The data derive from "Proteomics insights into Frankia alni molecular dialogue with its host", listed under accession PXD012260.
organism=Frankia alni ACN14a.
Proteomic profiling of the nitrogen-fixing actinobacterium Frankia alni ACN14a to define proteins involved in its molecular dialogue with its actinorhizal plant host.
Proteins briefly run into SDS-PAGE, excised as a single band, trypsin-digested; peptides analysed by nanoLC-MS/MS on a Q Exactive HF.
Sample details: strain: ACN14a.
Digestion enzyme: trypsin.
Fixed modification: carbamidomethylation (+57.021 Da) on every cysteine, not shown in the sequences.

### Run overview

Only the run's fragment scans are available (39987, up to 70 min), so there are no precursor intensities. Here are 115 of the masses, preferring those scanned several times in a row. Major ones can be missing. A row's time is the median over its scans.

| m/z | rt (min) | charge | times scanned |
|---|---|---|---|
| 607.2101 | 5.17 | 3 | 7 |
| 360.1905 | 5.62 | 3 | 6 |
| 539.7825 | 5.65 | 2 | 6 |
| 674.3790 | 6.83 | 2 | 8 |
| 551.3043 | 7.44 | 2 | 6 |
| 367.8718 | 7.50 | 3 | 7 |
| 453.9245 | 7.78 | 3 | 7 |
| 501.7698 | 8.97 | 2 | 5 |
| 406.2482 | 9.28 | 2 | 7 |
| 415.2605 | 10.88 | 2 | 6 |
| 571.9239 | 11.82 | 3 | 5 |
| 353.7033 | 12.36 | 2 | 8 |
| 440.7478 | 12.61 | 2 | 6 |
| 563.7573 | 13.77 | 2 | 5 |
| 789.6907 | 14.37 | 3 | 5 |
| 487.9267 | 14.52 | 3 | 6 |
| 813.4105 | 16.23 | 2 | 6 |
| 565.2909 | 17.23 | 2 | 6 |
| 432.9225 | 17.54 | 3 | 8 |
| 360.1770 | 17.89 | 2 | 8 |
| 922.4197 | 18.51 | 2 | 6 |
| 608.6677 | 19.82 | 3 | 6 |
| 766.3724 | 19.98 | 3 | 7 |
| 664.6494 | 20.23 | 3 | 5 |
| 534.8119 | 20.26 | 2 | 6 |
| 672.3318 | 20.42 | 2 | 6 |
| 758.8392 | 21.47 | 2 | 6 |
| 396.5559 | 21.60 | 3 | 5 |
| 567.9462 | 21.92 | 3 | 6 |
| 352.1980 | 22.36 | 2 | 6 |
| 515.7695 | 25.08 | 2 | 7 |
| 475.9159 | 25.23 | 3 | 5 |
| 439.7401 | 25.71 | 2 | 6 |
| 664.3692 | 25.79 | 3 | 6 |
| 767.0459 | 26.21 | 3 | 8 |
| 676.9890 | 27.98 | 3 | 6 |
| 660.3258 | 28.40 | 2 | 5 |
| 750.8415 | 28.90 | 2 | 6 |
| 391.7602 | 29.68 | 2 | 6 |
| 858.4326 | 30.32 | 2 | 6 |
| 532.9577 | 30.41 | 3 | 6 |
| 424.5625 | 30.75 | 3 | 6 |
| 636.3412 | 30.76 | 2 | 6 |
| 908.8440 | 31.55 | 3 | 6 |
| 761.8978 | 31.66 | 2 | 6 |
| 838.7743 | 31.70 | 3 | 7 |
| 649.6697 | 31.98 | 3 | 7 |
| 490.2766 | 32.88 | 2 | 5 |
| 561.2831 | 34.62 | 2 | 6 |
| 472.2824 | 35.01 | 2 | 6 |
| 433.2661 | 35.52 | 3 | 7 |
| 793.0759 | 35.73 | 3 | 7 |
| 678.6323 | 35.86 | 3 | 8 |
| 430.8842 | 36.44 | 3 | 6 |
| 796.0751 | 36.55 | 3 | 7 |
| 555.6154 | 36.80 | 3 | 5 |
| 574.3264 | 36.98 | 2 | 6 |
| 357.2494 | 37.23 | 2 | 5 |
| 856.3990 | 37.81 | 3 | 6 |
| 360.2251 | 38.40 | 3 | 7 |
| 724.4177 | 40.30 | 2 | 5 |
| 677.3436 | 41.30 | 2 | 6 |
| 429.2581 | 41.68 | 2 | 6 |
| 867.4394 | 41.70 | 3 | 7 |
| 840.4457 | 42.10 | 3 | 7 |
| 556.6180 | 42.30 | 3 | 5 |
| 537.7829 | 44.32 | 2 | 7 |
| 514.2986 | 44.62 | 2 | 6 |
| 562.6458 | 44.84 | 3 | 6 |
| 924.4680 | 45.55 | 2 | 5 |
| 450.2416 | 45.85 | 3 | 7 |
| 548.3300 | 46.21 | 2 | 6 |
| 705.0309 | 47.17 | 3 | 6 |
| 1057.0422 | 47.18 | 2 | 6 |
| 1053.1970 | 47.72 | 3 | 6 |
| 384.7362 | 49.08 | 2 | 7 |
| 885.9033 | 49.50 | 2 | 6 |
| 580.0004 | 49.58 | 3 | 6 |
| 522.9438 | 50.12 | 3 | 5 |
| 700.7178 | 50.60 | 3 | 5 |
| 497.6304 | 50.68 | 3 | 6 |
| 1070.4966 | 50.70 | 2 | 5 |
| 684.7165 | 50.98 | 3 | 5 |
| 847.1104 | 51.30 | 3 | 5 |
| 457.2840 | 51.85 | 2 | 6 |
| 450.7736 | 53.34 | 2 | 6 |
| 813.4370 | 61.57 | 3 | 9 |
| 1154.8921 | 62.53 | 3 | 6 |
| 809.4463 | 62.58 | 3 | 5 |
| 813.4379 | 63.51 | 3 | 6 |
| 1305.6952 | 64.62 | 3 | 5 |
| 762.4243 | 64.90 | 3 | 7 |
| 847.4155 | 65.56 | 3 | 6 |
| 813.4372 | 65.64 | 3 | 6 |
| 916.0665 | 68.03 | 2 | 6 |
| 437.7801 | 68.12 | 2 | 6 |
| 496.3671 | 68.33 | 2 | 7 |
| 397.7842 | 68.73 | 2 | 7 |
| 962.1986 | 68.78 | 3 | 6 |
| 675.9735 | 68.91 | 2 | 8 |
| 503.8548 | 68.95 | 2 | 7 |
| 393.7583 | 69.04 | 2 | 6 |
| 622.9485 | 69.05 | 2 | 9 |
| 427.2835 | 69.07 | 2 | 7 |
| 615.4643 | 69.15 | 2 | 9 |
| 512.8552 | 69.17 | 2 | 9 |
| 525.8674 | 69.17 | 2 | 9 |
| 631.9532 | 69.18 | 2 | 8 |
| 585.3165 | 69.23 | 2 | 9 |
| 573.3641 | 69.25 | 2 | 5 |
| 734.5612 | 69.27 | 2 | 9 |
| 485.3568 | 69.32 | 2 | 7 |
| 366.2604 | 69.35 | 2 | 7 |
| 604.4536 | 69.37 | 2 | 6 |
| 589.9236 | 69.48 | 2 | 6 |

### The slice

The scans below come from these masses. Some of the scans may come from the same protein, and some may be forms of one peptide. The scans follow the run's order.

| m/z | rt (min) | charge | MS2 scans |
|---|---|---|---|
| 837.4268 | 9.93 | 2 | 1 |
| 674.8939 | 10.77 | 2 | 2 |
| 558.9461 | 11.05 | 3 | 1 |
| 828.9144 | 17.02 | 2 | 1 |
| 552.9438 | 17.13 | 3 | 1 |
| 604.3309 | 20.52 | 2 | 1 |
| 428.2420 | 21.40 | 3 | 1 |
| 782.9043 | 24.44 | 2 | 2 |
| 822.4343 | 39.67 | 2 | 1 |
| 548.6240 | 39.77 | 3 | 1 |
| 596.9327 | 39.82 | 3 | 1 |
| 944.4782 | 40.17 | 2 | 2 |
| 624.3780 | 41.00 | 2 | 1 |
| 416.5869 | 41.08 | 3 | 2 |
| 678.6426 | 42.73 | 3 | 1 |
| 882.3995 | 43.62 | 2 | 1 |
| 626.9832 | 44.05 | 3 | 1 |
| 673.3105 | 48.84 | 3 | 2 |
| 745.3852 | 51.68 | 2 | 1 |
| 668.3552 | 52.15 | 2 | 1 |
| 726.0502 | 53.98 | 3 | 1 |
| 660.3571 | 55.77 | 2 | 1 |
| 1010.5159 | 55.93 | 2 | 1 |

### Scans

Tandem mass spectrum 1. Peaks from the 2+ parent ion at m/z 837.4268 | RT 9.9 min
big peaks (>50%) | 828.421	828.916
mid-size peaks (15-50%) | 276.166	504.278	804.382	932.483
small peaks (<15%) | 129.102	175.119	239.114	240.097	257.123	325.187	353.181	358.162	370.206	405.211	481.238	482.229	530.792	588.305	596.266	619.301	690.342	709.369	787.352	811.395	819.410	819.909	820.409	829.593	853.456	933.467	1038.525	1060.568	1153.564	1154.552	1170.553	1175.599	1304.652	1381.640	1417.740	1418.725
Best match: QQLEDKKNADVETR (confidence 99%)
Marked peaks: y(1)+ at 175.12; b(2)-H2O+ at 239.11; b(2)-NH3+ at 240.10; b(2)+ at 257.12; y(2)+ at 276.17; b(3)-NH3+ at 353.18; int. LED at 358.16; b(3)+ at 370.21; y(3)+ at 405.21; b(4)-H2O+ at 481.24; b(4)-NH3+ at 482.23; y(4)+ at 504.28; y(9)++ at 530.79; y(10)++ at 588.31; b(5)-H2O+ at 596.27; y(5)+ at 619.30; y(6)+ at 690.34; y(12)++ at 709.37; y(7)-NH3+ at 787.35; y(7)+ at 804.38; precursor-H2O++ at 828.42; precursor-NH3++ at 828.92; b(7)-NH3+ at 853.46; y(8)+ at 932.48; b(9)-NH3+ at 1038.53; y(9)+ at 1060.57; b(10)-NH3+ at 1153.56; b(10)+ at 1170.55; y(10)+ at 1175.60; y(11)+ at 1304.65; b(12)-NH3+ at 1381.64; y(12)+ at 1417.74

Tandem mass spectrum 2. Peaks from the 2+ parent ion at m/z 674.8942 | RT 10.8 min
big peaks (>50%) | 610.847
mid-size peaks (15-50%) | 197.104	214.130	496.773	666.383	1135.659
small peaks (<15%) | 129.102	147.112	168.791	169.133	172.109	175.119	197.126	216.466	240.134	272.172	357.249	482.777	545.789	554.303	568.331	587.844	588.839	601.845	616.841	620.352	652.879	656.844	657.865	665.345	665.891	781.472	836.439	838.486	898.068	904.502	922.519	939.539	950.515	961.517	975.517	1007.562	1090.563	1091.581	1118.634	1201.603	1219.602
Best match: GRPVTGPGNRPLK (confidence 99%)
Marked peaks: y(1)-H2O+ at 129.10; y(1)+ at 147.11; b(2)-NH3+ at 197.10; b(2)+ at 214.13; y(3)+ at 357.25; b(10)++ at 496.77; b(6)+ at 568.33; b(12)++ at 601.85; precursor-H2O++ at 665.89; precursor-NH3++ at 666.38; y(7)+ at 781.47; b(9)+ at 836.44; y(8)+ at 838.49; y(9)-NH3+ at 922.52; y(9)+ at 939.54; b(10)-NH3+ at 975.52; y(11)-NH3+ at 1118.63; y(11)+ at 1135.66
Probably co-isolated: KEEGGNLGYKPR [z=2] - y(1)+ at 175.12; y(2)+ at 272.17; y(5)+ at 620.35; y(8)+ at 904.50; y(9)+ at 961.52; y(10)+ at 1090.56; y(11)+ at 1219.60

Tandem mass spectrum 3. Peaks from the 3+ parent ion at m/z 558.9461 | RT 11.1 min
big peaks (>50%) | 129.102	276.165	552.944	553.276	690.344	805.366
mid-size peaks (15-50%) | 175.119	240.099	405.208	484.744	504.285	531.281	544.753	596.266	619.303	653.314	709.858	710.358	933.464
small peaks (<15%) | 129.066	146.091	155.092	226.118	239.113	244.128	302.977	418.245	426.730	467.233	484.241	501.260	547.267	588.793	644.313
Compared with scan 1, this peptide measures about 0.98 Da heavier. Recurring here: that scan's y(1)+, y(2)+, y(3)+, y(4)+, y(5)+ and y(6)+. Moved by the same mass, divided by the ion's charge: that scan's y(7)+ to 805.37, y(8)+ to 933.46, y(9)++ to 531.28, y(10)++ to 588.79, y(12)++ to 709.86.
Best match: QQLEDKKN(deam)ADVETR (confidence 99%)
Marked peaks: y(1)+ at 175.12; b(2)-H2O+ at 239.11; b(2)-NH3+ at 240.10; y(4)-NH3++ at 244.13; y(2)+ at 276.17; y(3)+ at 405.21; b(7)-H2O++ at 426.73; y(8)++ at 467.23; b(8)-H2O++ at 484.24; b(8)-NH3++ at 484.74; y(4)+ at 504.29; y(9)++ at 531.28; precursor-H2O+++ at 552.94; precursor-NH3+++ at 553.28; y(10)++ at 588.79; b(5)-H2O+ at 596.27; y(5)+ at 619.30; y(11)-H2O++ at 644.31; y(11)++ at 653.31; y(6)+ at 690.34; y(12)++ at 709.86; y(12)++ M+1 at 710.36; y(7)+ at 805.37; y(8)+ at 933.46

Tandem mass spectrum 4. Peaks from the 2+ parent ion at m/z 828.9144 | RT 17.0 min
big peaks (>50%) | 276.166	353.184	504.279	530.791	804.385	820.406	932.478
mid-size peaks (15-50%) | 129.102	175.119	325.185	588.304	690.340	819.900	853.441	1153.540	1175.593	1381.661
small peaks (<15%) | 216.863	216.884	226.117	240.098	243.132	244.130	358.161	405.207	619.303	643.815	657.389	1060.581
Against scan 1, the neutral mass is about 17.02 Da lighter. Recurring here: that scan's y(5)+, y(6)+, y(7)+, y(8)+, y(9)+, y(9)++, y(10)+ and y(10)++. Shifted by that mass: scan 1's b(2)+ to 240.10, b(3)+ to 353.18, b(10)+ to 1153.54.
Best match: (pyro)-QQLEDKKNADVETR (confidence 99%)
Marked peaks: y(1)+ at 175.12; b(2)+ at 240.10; int. LE at 243.13; int. DK at 244.13; y(2)+ at 276.17; a(3)+ at 325.19; b(3)+ at 353.18; int. LED at 358.16; y(3)+ at 405.21; y(4)+ at 504.28; y(9)++ at 530.79; y(10)++ at 588.30; y(5)+ at 619.30; y(11)-H2O++ at 643.82; y(6)+ at 690.34; y(7)+ at 804.39; precursor-H2O++ at 819.90; precursor-NH3++ at 820.41; b(7)+ at 853.44; y(8)+ at 932.48; y(9)+ at 1060.58; b(10)+ at 1153.54; y(10)+ at 1175.59; b(12)+ at 1381.66

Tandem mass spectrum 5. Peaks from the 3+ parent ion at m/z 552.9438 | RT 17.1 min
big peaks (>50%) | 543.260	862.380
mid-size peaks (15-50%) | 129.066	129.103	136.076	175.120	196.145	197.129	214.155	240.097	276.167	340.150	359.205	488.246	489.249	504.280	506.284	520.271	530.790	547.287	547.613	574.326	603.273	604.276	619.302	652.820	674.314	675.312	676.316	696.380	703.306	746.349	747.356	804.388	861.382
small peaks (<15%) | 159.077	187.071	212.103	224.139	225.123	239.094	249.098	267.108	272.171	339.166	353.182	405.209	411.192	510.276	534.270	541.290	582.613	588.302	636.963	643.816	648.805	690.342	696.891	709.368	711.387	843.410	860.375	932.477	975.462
Same neutral mass as scan 4, in a different charge state and at about the same time. Recurring here: scan 4's y(3)+, y(4)+, y(5)+, y(6)+, y(7)+, y(8)+, y(9)++ and y(10)++.
Best match: (pyro)-QQLEDKKNADVETR (confidence 99%)
Marked peaks: y(1)+ at 175.12; a(2)+ at 212.10; b(2)+ at 240.10; y(2)+ at 276.17; b(3)+ at 353.18; y(3)+ at 405.21; y(4)+ at 504.28; y(9)++ at 530.79; y(10)++ at 588.30; y(5)+ at 619.30; y(11)-H2O++ at 643.82; y(11)++ at 652.82; y(6)+ at 690.34; y(12)++ at 709.37; y(7)+ at 804.39; y(8)+ at 932.48

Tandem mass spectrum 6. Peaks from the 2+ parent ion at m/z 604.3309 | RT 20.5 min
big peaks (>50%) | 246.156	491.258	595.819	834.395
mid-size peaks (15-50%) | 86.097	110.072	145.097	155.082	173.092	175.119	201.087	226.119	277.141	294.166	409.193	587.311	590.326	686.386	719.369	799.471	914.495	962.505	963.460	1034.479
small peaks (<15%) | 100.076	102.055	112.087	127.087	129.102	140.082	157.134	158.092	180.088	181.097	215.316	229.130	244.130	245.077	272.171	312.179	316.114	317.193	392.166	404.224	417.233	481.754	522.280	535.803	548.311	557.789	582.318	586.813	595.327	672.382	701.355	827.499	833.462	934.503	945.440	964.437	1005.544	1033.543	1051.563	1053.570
Best match: HRDLPTLEAR (confidence 99%)
Marked peaks: imm(L/I) at 86.10; imm(E) at 102.06; imm(H) at 110.07; imm(R-NH3) at 112.09; y(1)-NH3+ at 158.09; y(1)+ at 175.12; int. EA at 201.09; y(2)-NH3+ at 229.13; y(2)+ at 246.16; b(2)-NH3+ at 277.14; b(2)+ at 294.17; b(3)-NH3+ at 392.17; b(3)+ at 409.19; b(7)++ at 417.23; b(8)++ at 481.75; b(4)+ at 522.28; y(9)++ at 535.80; precursor-H2O++ at 595.33; precursor-NH3++ at 595.82; y(6)+ at 686.39; y(7)+ at 799.47; b(7)+ at 833.46; y(8)+ at 914.50; b(8)+ at 962.51; a(9)+ at 1005.54; b(9)+ at 1033.54; y(9)-NH3+ at 1053.57
Probably co-isolated: ATAEDEVSSAAR [z=2] - b(2)+ at 173.09; b(3)+ at 244.13; y(3)+ at 317.19; y(4)+ at 404.22; y(5)+ at 491.26; y(6)+ at 590.33; y(7)+ at 719.37; y(8)+ at 834.40; y(10)+ at 1034.48

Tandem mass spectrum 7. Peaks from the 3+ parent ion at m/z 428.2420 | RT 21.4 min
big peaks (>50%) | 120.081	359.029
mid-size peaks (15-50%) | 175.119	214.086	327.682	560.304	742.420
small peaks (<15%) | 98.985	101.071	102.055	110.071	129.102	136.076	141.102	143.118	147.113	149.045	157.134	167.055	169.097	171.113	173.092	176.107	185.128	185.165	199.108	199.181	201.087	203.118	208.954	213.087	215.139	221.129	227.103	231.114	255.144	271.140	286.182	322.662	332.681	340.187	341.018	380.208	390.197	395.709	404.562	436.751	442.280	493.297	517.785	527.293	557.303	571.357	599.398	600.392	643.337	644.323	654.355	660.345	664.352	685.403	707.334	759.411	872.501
Best match: APEIIVNNEKR (confidence 90%)
Marked peaks: imm(E) at 102.06; a(2)+ at 141.10; b(2)+ at 169.10; y(1)+ at 175.12; y(2)-NH3+ at 286.18; y(6)++ at 380.21; y(10)+++ at 404.56; y(7)++ at 436.75; y(8)++ at 493.30; y(5)+ at 660.35; y(6)+ at 759.41; y(7)+ at 872.50

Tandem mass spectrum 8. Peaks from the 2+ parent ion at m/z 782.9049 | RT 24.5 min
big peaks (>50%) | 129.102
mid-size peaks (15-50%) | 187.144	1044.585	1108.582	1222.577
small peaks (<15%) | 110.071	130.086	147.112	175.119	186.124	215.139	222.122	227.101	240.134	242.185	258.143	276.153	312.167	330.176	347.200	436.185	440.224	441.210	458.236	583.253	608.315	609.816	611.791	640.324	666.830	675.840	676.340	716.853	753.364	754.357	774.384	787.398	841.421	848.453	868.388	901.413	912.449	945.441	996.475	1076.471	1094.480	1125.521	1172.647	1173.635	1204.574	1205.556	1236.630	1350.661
Best match: TLKPEKDGLFCEK (confidence 99%)
Marked peaks: y(1)-H2O+ at 129.10; y(1)-NH3+ at 130.09; y(1)+ at 147.11; a(2)+ at 187.14; b(2)+ at 215.14; y(2)-H2O+ at 258.14; y(2)+ at 276.15; y(3)+ at 436.19; y(4)+ at 583.25; y(10)++ at 611.79; y(11)-H2O++ at 666.83; y(11)++ at 675.84; y(11)++ M+1 at 676.34; y(6)+ at 753.36; precursor-NH3++ at 774.38; y(7)+ at 868.39; y(8)+ at 996.48; y(9)+ at 1125.52; y(10)-H2O+ at 1204.57; y(10)-NH3+ at 1205.56; y(10)+ at 1222.58; y(11)+ at 1350.66

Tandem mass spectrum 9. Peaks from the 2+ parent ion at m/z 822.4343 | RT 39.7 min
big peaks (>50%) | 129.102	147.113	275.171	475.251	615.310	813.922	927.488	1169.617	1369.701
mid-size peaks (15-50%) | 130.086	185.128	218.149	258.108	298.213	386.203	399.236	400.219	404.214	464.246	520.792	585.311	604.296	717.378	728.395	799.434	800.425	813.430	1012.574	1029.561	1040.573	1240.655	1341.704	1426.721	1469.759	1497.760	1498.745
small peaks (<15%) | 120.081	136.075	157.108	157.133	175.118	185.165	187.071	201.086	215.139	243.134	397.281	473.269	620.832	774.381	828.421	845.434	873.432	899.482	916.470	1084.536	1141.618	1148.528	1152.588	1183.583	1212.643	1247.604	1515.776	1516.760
Best match: RLETDLAQLEAEGAK (confidence 99%)
Marked peaks: y(1)-H2O+ at 129.10; y(1)-NH3+ at 130.09; y(1)+ at 147.11; int. LA-CO at 157.13; int. LA at 185.13; int. EG at 187.07; int. EA at 201.09; int. LE-CO at 215.14; y(2)+ at 218.15; int. LE at 243.13; int. AEG at 258.11; y(3)+ at 275.17; y(4)-H2O+ at 386.20; b(3)+ at 399.24; b(7)++ at 400.22; y(4)+ at 404.21; b(8)++ at 464.25; y(5)+ at 475.25; b(9)++ at 520.79; b(10)++ at 585.31; y(6)+ at 604.30; b(5)+ at 615.31; b(11)++ at 620.83; y(7)+ at 717.38; b(6)+ at 728.40; b(7)+ at 799.43; precursor-H2O++ at 813.43; precursor-NH3++ at 813.92; y(8)-NH3+ at 828.42; y(8)+ at 845.43; y(9)+ at 916.47; b(8)+ at 927.49; a(9)+ at 1012.57; y(10)+ at 1029.56; b(9)+ at 1040.57; a(10)+ at 1141.62; b(10)-NH3+ at 1152.59; b(10)+ at 1169.62; b(11)+ at 1240.66; a(12)+ at 1341.70; b(12)+ at 1369.70; b(13)+ at 1426.72; y(14)-H2O+ at 1469.76; b(14)+ at 1497.76

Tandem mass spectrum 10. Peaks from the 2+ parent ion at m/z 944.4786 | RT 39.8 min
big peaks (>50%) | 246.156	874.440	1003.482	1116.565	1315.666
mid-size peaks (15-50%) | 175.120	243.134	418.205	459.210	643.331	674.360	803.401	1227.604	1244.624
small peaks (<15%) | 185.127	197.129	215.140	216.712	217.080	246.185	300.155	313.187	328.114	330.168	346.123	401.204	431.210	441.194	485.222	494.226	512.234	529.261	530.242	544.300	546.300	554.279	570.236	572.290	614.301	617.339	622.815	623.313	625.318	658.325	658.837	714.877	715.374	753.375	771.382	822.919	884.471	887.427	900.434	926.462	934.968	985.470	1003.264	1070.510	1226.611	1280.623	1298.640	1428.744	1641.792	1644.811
Best match: LETDLAQLEAEGAKGDAR via the M+1 peak (confidence 99%)
Marked peaks: y(1)+ at 175.12; int. LA at 185.13; a(2)+ at 215.14; int. TD at 217.08; b(2)+ at 243.13; y(2)+ at 246.16; int. DLA at 300.16; int. LAQ at 313.19; int. ETD-H2O at 328.11; int. TDL at 330.17; int. ETD at 346.12; int. TDLA at 401.20; y(4)+ at 418.21; b(4)-H2O+ at 441.19; b(4)+ at 459.21; a(5)+ at 544.30; y(5)+ at 546.30; b(5)-H2O+ at 554.28; b(5)+ at 572.29; y(12)-NH3++ at 614.30; y(6)+ at 617.34; y(12)++ at 622.82; y(12)++ M+1 at 623.31; b(6)-H2O+ at 625.32; b(6)+ at 643.33; y(13)++ at 658.33; y(7)+ at 674.36; y(14)++ at 714.88; y(14)++ M+1 at 715.37; b(7)-H2O+ at 753.38; b(7)+ at 771.38; y(8)+ at 803.40; y(16)++ at 822.92; y(9)+ at 874.44; b(8)+ at 884.47; y(17)++ at 887.43; precursor-H2O++ at 934.97; y(10)-H2O+ at 985.47; y(10)+ at 1003.48; y(11)+ at 1116.57; y(12)-H2O+ at 1226.61; y(12)-NH3+ at 1227.60; y(12)+ at 1244.62; y(13)-NH3+ at 1298.64; y(13)+ at 1315.67; y(14)+ at 1428.74; b(16)+ at 1641.79; y(16)+ at 1644.81

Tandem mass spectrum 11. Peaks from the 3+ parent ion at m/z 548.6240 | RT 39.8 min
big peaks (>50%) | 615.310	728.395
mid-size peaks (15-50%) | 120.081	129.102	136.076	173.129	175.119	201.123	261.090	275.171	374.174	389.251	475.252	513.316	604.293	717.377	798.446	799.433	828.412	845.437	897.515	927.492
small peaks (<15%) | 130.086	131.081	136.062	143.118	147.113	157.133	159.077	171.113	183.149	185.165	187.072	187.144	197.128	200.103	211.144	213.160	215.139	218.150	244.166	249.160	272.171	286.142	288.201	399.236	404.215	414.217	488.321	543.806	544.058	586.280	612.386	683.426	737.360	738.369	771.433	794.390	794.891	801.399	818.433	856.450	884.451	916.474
The same neutral mass as scan 9, at another charge and at about the same time. Shared peaks include that scan's y(2)+, y(3)+, y(4)+, y(5)+, y(6)+, y(7)+, y(8)+ and y(9)+.
Best match: RLETDLAQLEAEGAK (confidence 99%)
Marked peaks: y(1)-H2O+ at 129.10; y(1)-NH3+ at 130.09; y(1)+ at 147.11; int. EG-CO at 159.08; int. EG at 187.07; int. AQ at 200.10; y(2)-NH3+ at 201.12; y(2)+ at 218.15; y(3)+ at 275.17; b(3)+ at 399.24; y(4)+ at 404.22; y(8)-H2O++ at 414.22; y(5)+ at 475.25; y(6)-H2O+ at 586.28; y(6)+ at 604.29; b(5)+ at 615.31; y(7)+ at 717.38; b(6)+ at 728.40; a(7)+ at 771.43; b(7)+ at 799.43; y(8)-NH3+ at 828.41; y(8)+ at 845.44; y(9)+ at 916.47; b(8)+ at 927.49
Probably co-isolated: TVVDAVGLAPR [z=2] - y(1)+ at 175.12; y(2)+ at 272.17; y(5)+ at 513.32; y(6)+ at 612.39; y(8)+ at 798.45; y(9)+ at 897.52

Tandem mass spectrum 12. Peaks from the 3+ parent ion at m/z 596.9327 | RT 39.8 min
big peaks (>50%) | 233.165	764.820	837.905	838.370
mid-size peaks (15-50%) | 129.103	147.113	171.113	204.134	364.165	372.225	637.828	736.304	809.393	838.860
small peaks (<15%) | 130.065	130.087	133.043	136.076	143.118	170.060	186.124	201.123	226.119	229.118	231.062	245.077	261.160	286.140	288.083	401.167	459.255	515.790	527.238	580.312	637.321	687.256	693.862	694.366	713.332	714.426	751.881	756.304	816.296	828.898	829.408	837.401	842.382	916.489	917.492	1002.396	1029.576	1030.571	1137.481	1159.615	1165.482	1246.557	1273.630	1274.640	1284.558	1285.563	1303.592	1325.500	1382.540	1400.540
Best match: IFGPTRDWECYCGK (confidence 99%)
Marked peaks: y(1)-H2O+ at 129.10; y(1)-NH3+ at 130.09; imm(C(cam)) at 133.04; imm(Y) at 136.08; y(1)+ at 147.11; y(2)-H2O+ at 186.12; y(2)+ at 204.13; a(2)+ at 233.17; b(2)+ at 261.16; y(3)+ at 364.17; y(4)+ at 527.24; y(5)+ at 687.26; y(11)++ at 736.30; y(12)-NH3++ at 756.30; y(12)++ at 764.82; y(6)+ at 816.30; y(13)++ at 838.37; y(7)+ at 1002.40
Probably co-isolated: LGDDLDELSDRVSPQK [z=3] - b(2)+ at 171.11; b(3)+ at 286.14; y(3)+ at 372.23; b(4)+ at 401.17; y(4)+ at 459.26; y(6)+ at 714.43; y(8)+ at 916.49; y(9)+ at 1029.58

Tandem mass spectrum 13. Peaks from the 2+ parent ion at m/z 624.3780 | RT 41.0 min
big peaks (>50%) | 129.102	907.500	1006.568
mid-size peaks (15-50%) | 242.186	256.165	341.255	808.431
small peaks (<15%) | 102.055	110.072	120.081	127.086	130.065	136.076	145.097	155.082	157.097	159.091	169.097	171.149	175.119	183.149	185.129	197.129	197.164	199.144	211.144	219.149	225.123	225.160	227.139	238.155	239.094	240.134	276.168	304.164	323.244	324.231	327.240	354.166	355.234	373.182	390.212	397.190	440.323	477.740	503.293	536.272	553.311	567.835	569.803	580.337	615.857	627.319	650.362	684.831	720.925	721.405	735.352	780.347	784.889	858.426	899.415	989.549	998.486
Best match: LKVVSAFLNTR (confidence 99%)
Marked peaks: imm(F) at 120.08; int. VV-CO at 171.15; y(1)+ at 175.12; int. VV at 199.14; b(2)-NH3+ at 225.16; b(2)+ at 242.19; y(2)+ at 276.17; b(3)-H2O+ at 323.24; b(3)-NH3+ at 324.23; int. KVV at 327.24; b(3)+ at 341.26; y(3)-NH3+ at 373.18; y(3)+ at 390.21; b(4)+ at 440.32; y(4)+ at 503.29; y(10)++ at 567.84; y(5)+ at 650.36; y(6)+ at 721.41; y(7)+ at 808.43; y(8)+ at 907.50; y(9)-NH3+ at 989.55; y(9)+ at 1006.57

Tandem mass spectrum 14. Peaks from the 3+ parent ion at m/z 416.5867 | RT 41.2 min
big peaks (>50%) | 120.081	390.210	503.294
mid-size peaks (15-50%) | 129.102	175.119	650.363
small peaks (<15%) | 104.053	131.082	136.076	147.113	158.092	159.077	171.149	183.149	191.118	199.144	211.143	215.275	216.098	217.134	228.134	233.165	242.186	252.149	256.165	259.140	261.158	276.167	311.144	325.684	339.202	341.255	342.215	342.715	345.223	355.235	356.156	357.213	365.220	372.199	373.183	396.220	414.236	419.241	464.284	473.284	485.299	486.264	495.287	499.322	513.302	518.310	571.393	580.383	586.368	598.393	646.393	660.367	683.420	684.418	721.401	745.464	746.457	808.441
The same neutral mass as scan 13, at another charge and at about the same time. Shared peaks include that scan's b(2)+, b(3)+, y(1)+, y(2)+, y(3)+, y(4)+, y(5)+ and y(6)+.
Best match: LKVVSAFLNTR (confidence 98%)
Marked peaks: imm(F) at 120.08; int. SA-CO at 131.08; y(1)-NH3+ at 158.09; int. SA at 159.08; int. VV-CO at 171.15; y(1)+ at 175.12; int. VV at 199.14; int. NT at 216.10; int. LN at 228.13; int. FL-CO at 233.17; b(2)+ at 242.19; y(4)++ at 252.15; y(2)-NH3+ at 259.14; int. FL at 261.16; y(2)+ at 276.17; y(5)++ at 325.68; b(3)+ at 341.26; int. VVSA at 357.21; y(3)-H2O+ at 372.20; y(3)-NH3+ at 373.18; y(3)+ at 390.21; y(4)-NH3+ at 486.26; y(4)+ at 503.29; b(6)-H2O+ at 580.38; b(6)+ at 598.39; y(5)+ at 650.36; y(6)+ at 721.40; b(7)+ at 745.46

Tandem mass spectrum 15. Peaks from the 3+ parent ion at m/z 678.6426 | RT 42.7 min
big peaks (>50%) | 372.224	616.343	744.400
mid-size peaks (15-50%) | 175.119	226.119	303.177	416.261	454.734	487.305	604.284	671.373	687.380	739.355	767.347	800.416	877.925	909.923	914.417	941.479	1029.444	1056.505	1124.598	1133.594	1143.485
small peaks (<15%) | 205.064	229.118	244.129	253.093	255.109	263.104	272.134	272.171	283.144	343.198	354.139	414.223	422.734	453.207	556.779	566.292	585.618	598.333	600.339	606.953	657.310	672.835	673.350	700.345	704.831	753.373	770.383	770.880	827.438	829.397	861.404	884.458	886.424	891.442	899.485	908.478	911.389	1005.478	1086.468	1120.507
Best match: DRFGQYFDGGM(ox)GAEALQR (confidence 99%)
Marked peaks: y(1)+ at 175.12; int. GM(ox) at 205.06; b(2)-NH3+ at 255.11; int. FD at 263.10; b(2)+ at 272.13; y(2)+ at 303.18; y(3)+ at 416.26; y(5)-H2O+ at 598.33; b(5)+ at 604.28; y(5)+ at 616.34; precursor-CH4SO+++ at 657.31; y(6)+ at 687.38; a(6)+ at 739.36; y(7)+ at 744.40; b(6)+ at 767.35; y(8)-CH4SO+ at 827.44; y(9)-CH4SO+ at 884.46; a(7)+ at 886.42; y(8)+ at 891.44; b(7)+ at 914.42; y(10)-CH4SO+ at 941.48; y(10)+ at 1005.48; b(8)+ at 1029.44; y(11)-CH4SO+ at 1056.51; b(9)+ at 1086.47; y(11)+ at 1120.51; b(10)+ at 1143.49

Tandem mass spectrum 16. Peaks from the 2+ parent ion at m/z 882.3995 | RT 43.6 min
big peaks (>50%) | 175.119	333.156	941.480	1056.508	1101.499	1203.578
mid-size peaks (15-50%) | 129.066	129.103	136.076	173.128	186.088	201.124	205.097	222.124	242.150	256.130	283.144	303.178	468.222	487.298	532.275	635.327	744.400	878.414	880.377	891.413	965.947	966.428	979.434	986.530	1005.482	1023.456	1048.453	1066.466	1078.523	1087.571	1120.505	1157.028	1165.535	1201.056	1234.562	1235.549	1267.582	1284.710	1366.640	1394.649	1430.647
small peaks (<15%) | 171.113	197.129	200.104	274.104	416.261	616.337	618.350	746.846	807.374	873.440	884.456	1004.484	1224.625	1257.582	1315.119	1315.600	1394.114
Best match: FGQYFDGGM(ox)GAEALQR via the M+1 peak (confidence 99%)
Marked peaks: imm(Y) at 136.08; y(1)+ at 175.12; b(2)+ at 205.10; y(2)+ at 303.18; b(3)+ at 333.16; y(3)+ at 416.26; y(4)+ at 487.30; y(5)+ at 616.34; y(7)+ at 744.40; y(9)-CH4SO+ at 884.46; y(10)-CH4SO+ at 941.48; y(10)+ at 1005.48; y(11)-CH4SO+ at 1056.51; y(11)+ at 1120.51; y(12)-CH4SO+ at 1203.58; y(12)+ at 1267.58; y(13)-CH4SO+ at 1366.64; y(13)+ at 1430.65

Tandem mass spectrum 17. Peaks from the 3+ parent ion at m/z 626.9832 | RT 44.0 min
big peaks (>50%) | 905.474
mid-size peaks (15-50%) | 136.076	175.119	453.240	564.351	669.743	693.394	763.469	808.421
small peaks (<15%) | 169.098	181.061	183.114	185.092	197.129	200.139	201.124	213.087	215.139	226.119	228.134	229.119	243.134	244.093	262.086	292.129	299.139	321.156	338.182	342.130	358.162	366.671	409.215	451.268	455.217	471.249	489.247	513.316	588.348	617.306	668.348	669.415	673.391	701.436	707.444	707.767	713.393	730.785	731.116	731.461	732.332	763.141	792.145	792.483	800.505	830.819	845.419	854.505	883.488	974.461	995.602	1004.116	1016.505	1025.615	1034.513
Best match: NM(ox)KVQDLEPDELLYR (confidence 99%)
Marked peaks: imm(Y) at 136.08; y(1)+ at 175.12; int. PD-CO at 185.09; int. VQ-CO at 200.14; int. DL-CO at 201.12; int. PD at 213.09; int. LE-CO at 215.14; int. VQ at 228.13; int. DL at 229.12; int. LE at 243.13; int. QD at 244.09; b(2)+ at 262.09; y(2)-NH3+ at 321.16; y(2)+ at 338.18; int. EPD at 342.13; b(6)-NH3++ at 358.16; b(6)++ at 366.67; y(3)+ at 451.27; y(7)++ at 453.24; int. DLEP at 455.22; int. DELL at 471.25; b(4)+ at 489.25; y(4)+ at 564.35; b(5)+ at 617.31; y(5)+ at 693.39; b(6)+ at 732.33; y(6)+ at 808.42; b(7)+ at 845.42; y(7)+ at 905.47; b(8)+ at 974.46; y(8)-H2O+ at 1016.51; y(8)+ at 1034.51

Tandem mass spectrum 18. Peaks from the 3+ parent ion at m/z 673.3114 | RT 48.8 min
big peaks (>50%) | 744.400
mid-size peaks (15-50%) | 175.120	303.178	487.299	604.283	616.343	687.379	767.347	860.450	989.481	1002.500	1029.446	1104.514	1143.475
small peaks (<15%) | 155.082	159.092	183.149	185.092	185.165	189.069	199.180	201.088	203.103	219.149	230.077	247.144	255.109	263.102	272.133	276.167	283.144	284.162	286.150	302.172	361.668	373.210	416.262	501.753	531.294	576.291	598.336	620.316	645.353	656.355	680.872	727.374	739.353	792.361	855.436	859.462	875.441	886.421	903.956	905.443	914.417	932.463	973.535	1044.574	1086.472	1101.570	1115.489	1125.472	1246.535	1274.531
Relative to scan 15, the neutral mass is about 15.99 Da lighter. The peaks in common include that scan's b(9)+, b(10)+, y(1)+, y(2)+, y(3)+, y(5)+, y(6)+ and y(7)+. Moved by the same mass: that scan's y(8)+ to 875.44, y(10)+ to 989.48, y(11)+ to 1104.51.
Best match: DRFGQYFDGGMGAEALQR (confidence 99%)
Marked peaks: y(1)+ at 175.12; int. GM at 189.07; int. AE at 201.09; int. DGG at 230.08; b(2)-NH3+ at 255.11; int. FD at 263.10; b(2)+ at 272.13; y(2)-NH3+ at 286.15; y(2)+ at 303.18; y(3)+ at 416.26; y(4)+ at 487.30; a(5)+ at 576.29; y(5)-H2O+ at 598.34; b(5)+ at 604.28; y(5)+ at 616.34; y(6)+ at 687.38; y(7)-NH3+ at 727.37; a(6)+ at 739.35; y(7)+ at 744.40; b(6)+ at 767.35; y(8)+ at 875.44; a(7)+ at 886.42; b(7)+ at 914.42; y(9)+ at 932.46; y(10)+ at 989.48; b(8)+ at 1029.45; b(9)+ at 1086.47; y(11)+ at 1104.51; a(10)+ at 1115.49; b(10)-H2O+ at 1125.47; b(10)+ at 1143.48; a(11)+ at 1246.54; b(11)+ at 1274.53

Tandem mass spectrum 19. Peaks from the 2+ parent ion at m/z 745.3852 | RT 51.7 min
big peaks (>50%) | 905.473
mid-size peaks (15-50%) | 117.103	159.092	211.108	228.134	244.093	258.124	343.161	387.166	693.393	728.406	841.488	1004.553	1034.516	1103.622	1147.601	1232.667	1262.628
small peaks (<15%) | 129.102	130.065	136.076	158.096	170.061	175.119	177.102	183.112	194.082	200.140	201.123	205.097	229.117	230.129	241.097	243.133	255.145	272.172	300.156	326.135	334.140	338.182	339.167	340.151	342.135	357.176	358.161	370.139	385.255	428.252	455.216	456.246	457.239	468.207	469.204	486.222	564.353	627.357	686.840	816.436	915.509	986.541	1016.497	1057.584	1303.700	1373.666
Relative to scan 17, this peptide measures about 389.17 Da lighter. Recurring here: scan 17's y(1)+, y(2)+, y(4)+, y(5)+, y(7)+ and y(8)+. Moved by the same mass: scan 17's b(5)+ to 228.13 (b(2)+ here), b(6)+ to 343.16 (b(3)+ here), b(7)+ to 456.25 (b(4)+ here).
Best match: VQDLEPDELLYR (confidence 90%)
Marked peaks: imm(Y) at 136.08; y(1)+ at 175.12; a(2)+ at 200.14; int. DL-CO at 201.12; b(2)-NH3+ at 211.11; b(2)+ at 228.13; int. DL at 229.12; int. LE at 243.13; int. QD at 244.09; b(3)-NH3+ at 326.14; y(2)+ at 338.18; int. DLE-H2O at 340.15; b(3)+ at 343.16; int. QDL at 357.18; int. DLE at 358.16; a(4)+ at 428.25; int. DLEP at 455.22; b(4)+ at 456.25; int. QDLE at 486.22; y(4)+ at 564.35; y(11)-H2O++ at 686.84; y(5)+ at 693.39; y(7)+ at 905.47; y(8)-H2O+ at 1016.50; y(8)+ at 1034.52; y(9)+ at 1147.60; y(10)+ at 1262.63; y(11)-NH3+ at 1373.67

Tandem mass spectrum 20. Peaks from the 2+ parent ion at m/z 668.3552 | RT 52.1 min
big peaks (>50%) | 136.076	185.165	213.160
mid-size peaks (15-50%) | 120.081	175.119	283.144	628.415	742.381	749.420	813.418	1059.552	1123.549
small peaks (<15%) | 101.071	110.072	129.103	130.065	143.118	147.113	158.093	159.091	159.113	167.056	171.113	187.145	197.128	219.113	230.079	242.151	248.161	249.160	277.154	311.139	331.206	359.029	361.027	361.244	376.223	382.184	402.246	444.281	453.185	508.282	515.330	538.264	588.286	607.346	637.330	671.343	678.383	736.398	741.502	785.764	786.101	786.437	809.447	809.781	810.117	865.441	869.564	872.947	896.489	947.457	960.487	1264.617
Best match: VIYFAAYM(ox)ITK (confidence 99%)
Marked peaks: imm(F) at 120.08; y(1)-H2O+ at 129.10; imm(Y) at 136.08; y(1)+ at 147.11; a(2)+ at 185.17; b(2)+ at 213.16; int. FA at 219.11; y(2)+ at 248.16; int. IY-CO at 249.16; int. IY at 277.15; int. YF-CO at 283.14; int. YF at 311.14; y(3)+ at 361.24; b(3)+ at 376.22; y(4)-CH4SO+ at 444.28; y(4)+ at 508.28; y(5)-CH4SO+ at 607.35; y(5)+ at 671.34; y(6)-CH4SO+ at 678.38; y(6)+ at 742.38; y(7)-CH4SO+ at 749.42; y(7)+ at 813.42; y(8)-CH4SO+ at 896.49; y(8)+ at 960.49; y(9)-CH4SO+ at 1059.55; y(9)+ at 1123.55
Probably co-isolated: SVVDHVVEPSSGAILLAGVR [z=3] - y(1)+ at 175.12; y(4)+ at 402.25; y(5)+ at 515.33; b(5)+ at 538.26; y(6)+ at 628.42; b(6)+ at 637.33; b(7)+ at 736.40; y(7)+ at 741.50; b(8)+ at 865.44; b(13)+ at 1264.62

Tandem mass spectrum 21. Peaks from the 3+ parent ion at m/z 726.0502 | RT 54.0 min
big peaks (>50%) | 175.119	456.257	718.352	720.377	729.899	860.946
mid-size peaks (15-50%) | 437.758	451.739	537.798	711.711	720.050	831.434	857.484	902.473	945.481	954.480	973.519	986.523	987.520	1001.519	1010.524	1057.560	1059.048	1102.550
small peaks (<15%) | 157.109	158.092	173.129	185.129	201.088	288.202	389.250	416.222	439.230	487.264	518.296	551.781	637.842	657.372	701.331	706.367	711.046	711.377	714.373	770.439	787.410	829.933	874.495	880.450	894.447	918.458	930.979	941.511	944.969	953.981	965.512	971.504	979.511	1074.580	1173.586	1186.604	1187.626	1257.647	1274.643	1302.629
Best match: RLADFDLAAEAESLRETIR (confidence 99%)
Marked peaks: y(1)-H2O+ at 157.11; y(1)-NH3+ at 158.09; y(1)+ at 175.12; int. LA at 185.13; int. AE at 201.09; y(2)+ at 288.20; y(3)+ at 389.25; b(7)++ at 416.22; y(7)++ at 437.76; b(4)-NH3+ at 439.23; b(8)++ at 451.74; b(4)+ at 456.26; b(9)++ at 487.26; y(4)+ at 518.30; y(9)++ at 537.80; b(10)++ at 551.78; y(11)++ at 637.84; y(5)-NH3+ at 657.37; b(6)-NH3+ at 701.33; b(6)+ at 718.35; precursor-H2O+++ at 720.05; precursor-NH3+++ at 720.38; y(13)++ at 729.90; y(14)++ at 787.41; b(15)++ at 829.93; b(7)+ at 831.43; y(7)-NH3+ at 857.48; y(15)++ at 860.95; b(16)++ at 894.45; b(8)+ at 902.47; y(16)++ at 918.46; b(17)++ at 944.97; y(17)++ at 953.98; y(17)++ M+1 at 954.48; b(9)+ at 973.52; y(8)-NH3+ at 986.52; b(18)++ at 1001.52; y(18)++ at 1010.52; y(9)-NH3+ at 1057.56; y(9)+ at 1074.58; b(10)+ at 1102.55; b(11)+ at 1173.59; y(10)-NH3+ at 1186.60; y(11)-NH3+ at 1257.65; a(12)+ at 1274.64; b(12)+ at 1302.63

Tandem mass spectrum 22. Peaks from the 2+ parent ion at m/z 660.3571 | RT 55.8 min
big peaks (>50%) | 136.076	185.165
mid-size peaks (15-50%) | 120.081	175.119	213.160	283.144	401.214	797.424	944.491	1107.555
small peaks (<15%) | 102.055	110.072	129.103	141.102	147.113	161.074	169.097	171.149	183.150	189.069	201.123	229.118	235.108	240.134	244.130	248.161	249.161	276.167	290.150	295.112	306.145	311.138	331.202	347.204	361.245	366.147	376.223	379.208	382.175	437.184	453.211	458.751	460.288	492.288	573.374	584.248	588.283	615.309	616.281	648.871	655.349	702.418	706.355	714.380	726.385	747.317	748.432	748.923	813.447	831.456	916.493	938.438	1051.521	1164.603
Relative to scan 20, the neutral mass is about 16.00 Da lighter. The peaks in common include that scan's b(2)+, b(3)+, y(1)+, y(2)+ and y(3)+. Moved by the same mass: that scan's y(4)+ to 492.29, y(5)+ to 655.35, y(6)+ to 726.39, y(7)+ to 797.42, y(8)+ to 944.49.
Best match: VIYFAAYMITK (confidence 99%)
Marked peaks: imm(F) at 120.08; y(1)-H2O+ at 129.10; imm(Y) at 136.08; y(1)+ at 147.11; a(2)+ at 185.17; b(2)+ at 213.16; int. AY at 235.11; y(2)+ at 248.16; int. YF-CO at 283.14; int. FAA at 290.15; int. YM at 295.11; int. AAY at 306.15; int. YF at 311.14; y(3)+ at 361.25; int. AYM at 366.15; b(3)+ at 376.22; int. YFA at 382.18; int. AAYM at 437.18; int. YFAA at 453.21; y(4)+ at 492.29; y(5)+ at 655.35; y(6)+ at 726.39; y(7)+ at 797.42; y(8)+ at 944.49; y(9)+ at 1107.56

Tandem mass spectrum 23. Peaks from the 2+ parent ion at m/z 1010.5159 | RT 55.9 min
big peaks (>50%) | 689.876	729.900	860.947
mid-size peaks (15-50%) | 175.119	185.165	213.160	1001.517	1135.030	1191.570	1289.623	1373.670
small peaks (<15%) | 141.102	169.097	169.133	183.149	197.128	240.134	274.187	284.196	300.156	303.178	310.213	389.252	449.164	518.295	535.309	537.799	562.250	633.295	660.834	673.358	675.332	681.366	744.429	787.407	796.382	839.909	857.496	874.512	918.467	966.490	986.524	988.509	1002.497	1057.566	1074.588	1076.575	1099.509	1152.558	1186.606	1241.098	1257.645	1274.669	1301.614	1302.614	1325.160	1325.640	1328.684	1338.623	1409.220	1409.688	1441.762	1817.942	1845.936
Against scan 21, the neutral mass is about 156.11 Da lighter. The peaks in common include scan 21's y(3)+, y(4)+, y(9)+, y(9)++, y(13)++, y(14)++, y(15)++ and y(16)++. Shifted by that mass: that scan's b(6)+ to 562.25 (b(5)+ here), b(7)+ to 675.33 (b(6)+ here).
Best match: LADFDLAAEAESLRETIR (confidence 90%)
Marked peaks: y(1)+ at 175.12; b(3)+ at 300.16; y(3)+ at 389.25; int. ADFD at 449.16; y(4)+ at 518.30; y(9)++ at 537.80; b(5)+ at 562.25; y(12)++ at 673.36; b(6)+ at 675.33; y(13)++ at 729.90; y(14)++ at 787.41; y(15)++ at 860.95; y(7)+ at 874.51; y(16)++ at 918.47; y(8)-NH3+ at 986.52; precursor-H2O++ at 1001.52; y(9)-NH3+ at 1057.57; y(9)+ at 1074.59; y(10)-NH3+ at 1186.61; y(11)-NH3+ at 1257.65; y(11)+ at 1274.67; y(12)-NH3+ at 1328.68; y(13)-NH3+ at 1441.76; b(17)+ at 1845.94
Probably co-isolated: LVAPAPVLAASERPFGDADADAVYDTLER [z=3] - b(2)+ at 213.16; b(3)+ at 284.20; y(6)+ at 796.38; y(8)+ at 966.49; y(10)+ at 1152.56; y(12)+ at 1338.62

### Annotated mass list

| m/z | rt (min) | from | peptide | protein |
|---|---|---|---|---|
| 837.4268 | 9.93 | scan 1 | QQLEDKKNADVETR | rpoC |
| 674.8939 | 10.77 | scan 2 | GRPVTGPGNRPLK | rpoC |
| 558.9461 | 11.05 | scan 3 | QQLEDKKN(deam)ADVETR | rpoC |
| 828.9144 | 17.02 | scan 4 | (pyro)-QQLEDKKNADVETR | rpoC |
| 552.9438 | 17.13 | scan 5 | (pyro)-QQLEDKKNADVETR | rpoC |
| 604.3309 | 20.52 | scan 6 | HRDLPTLEAR | rpoC |
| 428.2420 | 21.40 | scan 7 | APEIIVNNEKR | rpoC |
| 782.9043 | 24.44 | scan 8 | TLKPEKDGLFCEK | rpoC |
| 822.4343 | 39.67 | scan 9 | RLETDLAQLEAEGAK | rpoC |
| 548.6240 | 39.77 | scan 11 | RLETDLAQLEAEGAK | rpoC |
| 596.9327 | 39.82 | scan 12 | IFGPTRDWECYCGK | rpoC |
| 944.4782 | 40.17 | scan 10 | LETDLAQLEAEGAKGDAR via the M+1 peak | rpoC |
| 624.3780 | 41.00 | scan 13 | LKVVSAFLNTR | rpoC |
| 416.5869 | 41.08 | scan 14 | LKVVSAFLNTR | rpoC |
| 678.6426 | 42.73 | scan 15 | DRFGQYFDGGM(ox)GAEALQR | rpoC |
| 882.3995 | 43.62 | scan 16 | FGQYFDGGM(ox)GAEALQR via the M+1 peak | rpoC |
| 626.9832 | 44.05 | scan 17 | NM(ox)KVQDLEPDELLYR | rpoC |
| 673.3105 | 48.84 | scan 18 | DRFGQYFDGGMGAEALQR | rpoC |
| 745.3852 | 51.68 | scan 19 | VQDLEPDELLYR | rpoC |
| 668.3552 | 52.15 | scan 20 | VIYFAAYM(ox)ITK | rpoC |
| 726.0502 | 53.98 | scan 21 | RLADFDLAAEAESLRETIR | rpoC |
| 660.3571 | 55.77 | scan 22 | VIYFAAYMITK | rpoC |
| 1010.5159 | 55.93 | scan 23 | LADFDLAAEAESLRETIR | rpoC |

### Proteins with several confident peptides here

- Scans 1, 2, 3, 4, 5, 6, 7, 8, 9, 10, 11, 12, 13, 14, 15, 16, 17, 18, 19, 20, 21, 22 and 23: 16 peptides of DNA-directed RNA polymerase subunit beta' (rpoC, Q0RRS9). These scans cover residues 38-64, 128-138, 145-154, 160-173, 176-194, 228-242, 246-282, 296-306, 362-372 and 388-400 of its 1296 residues.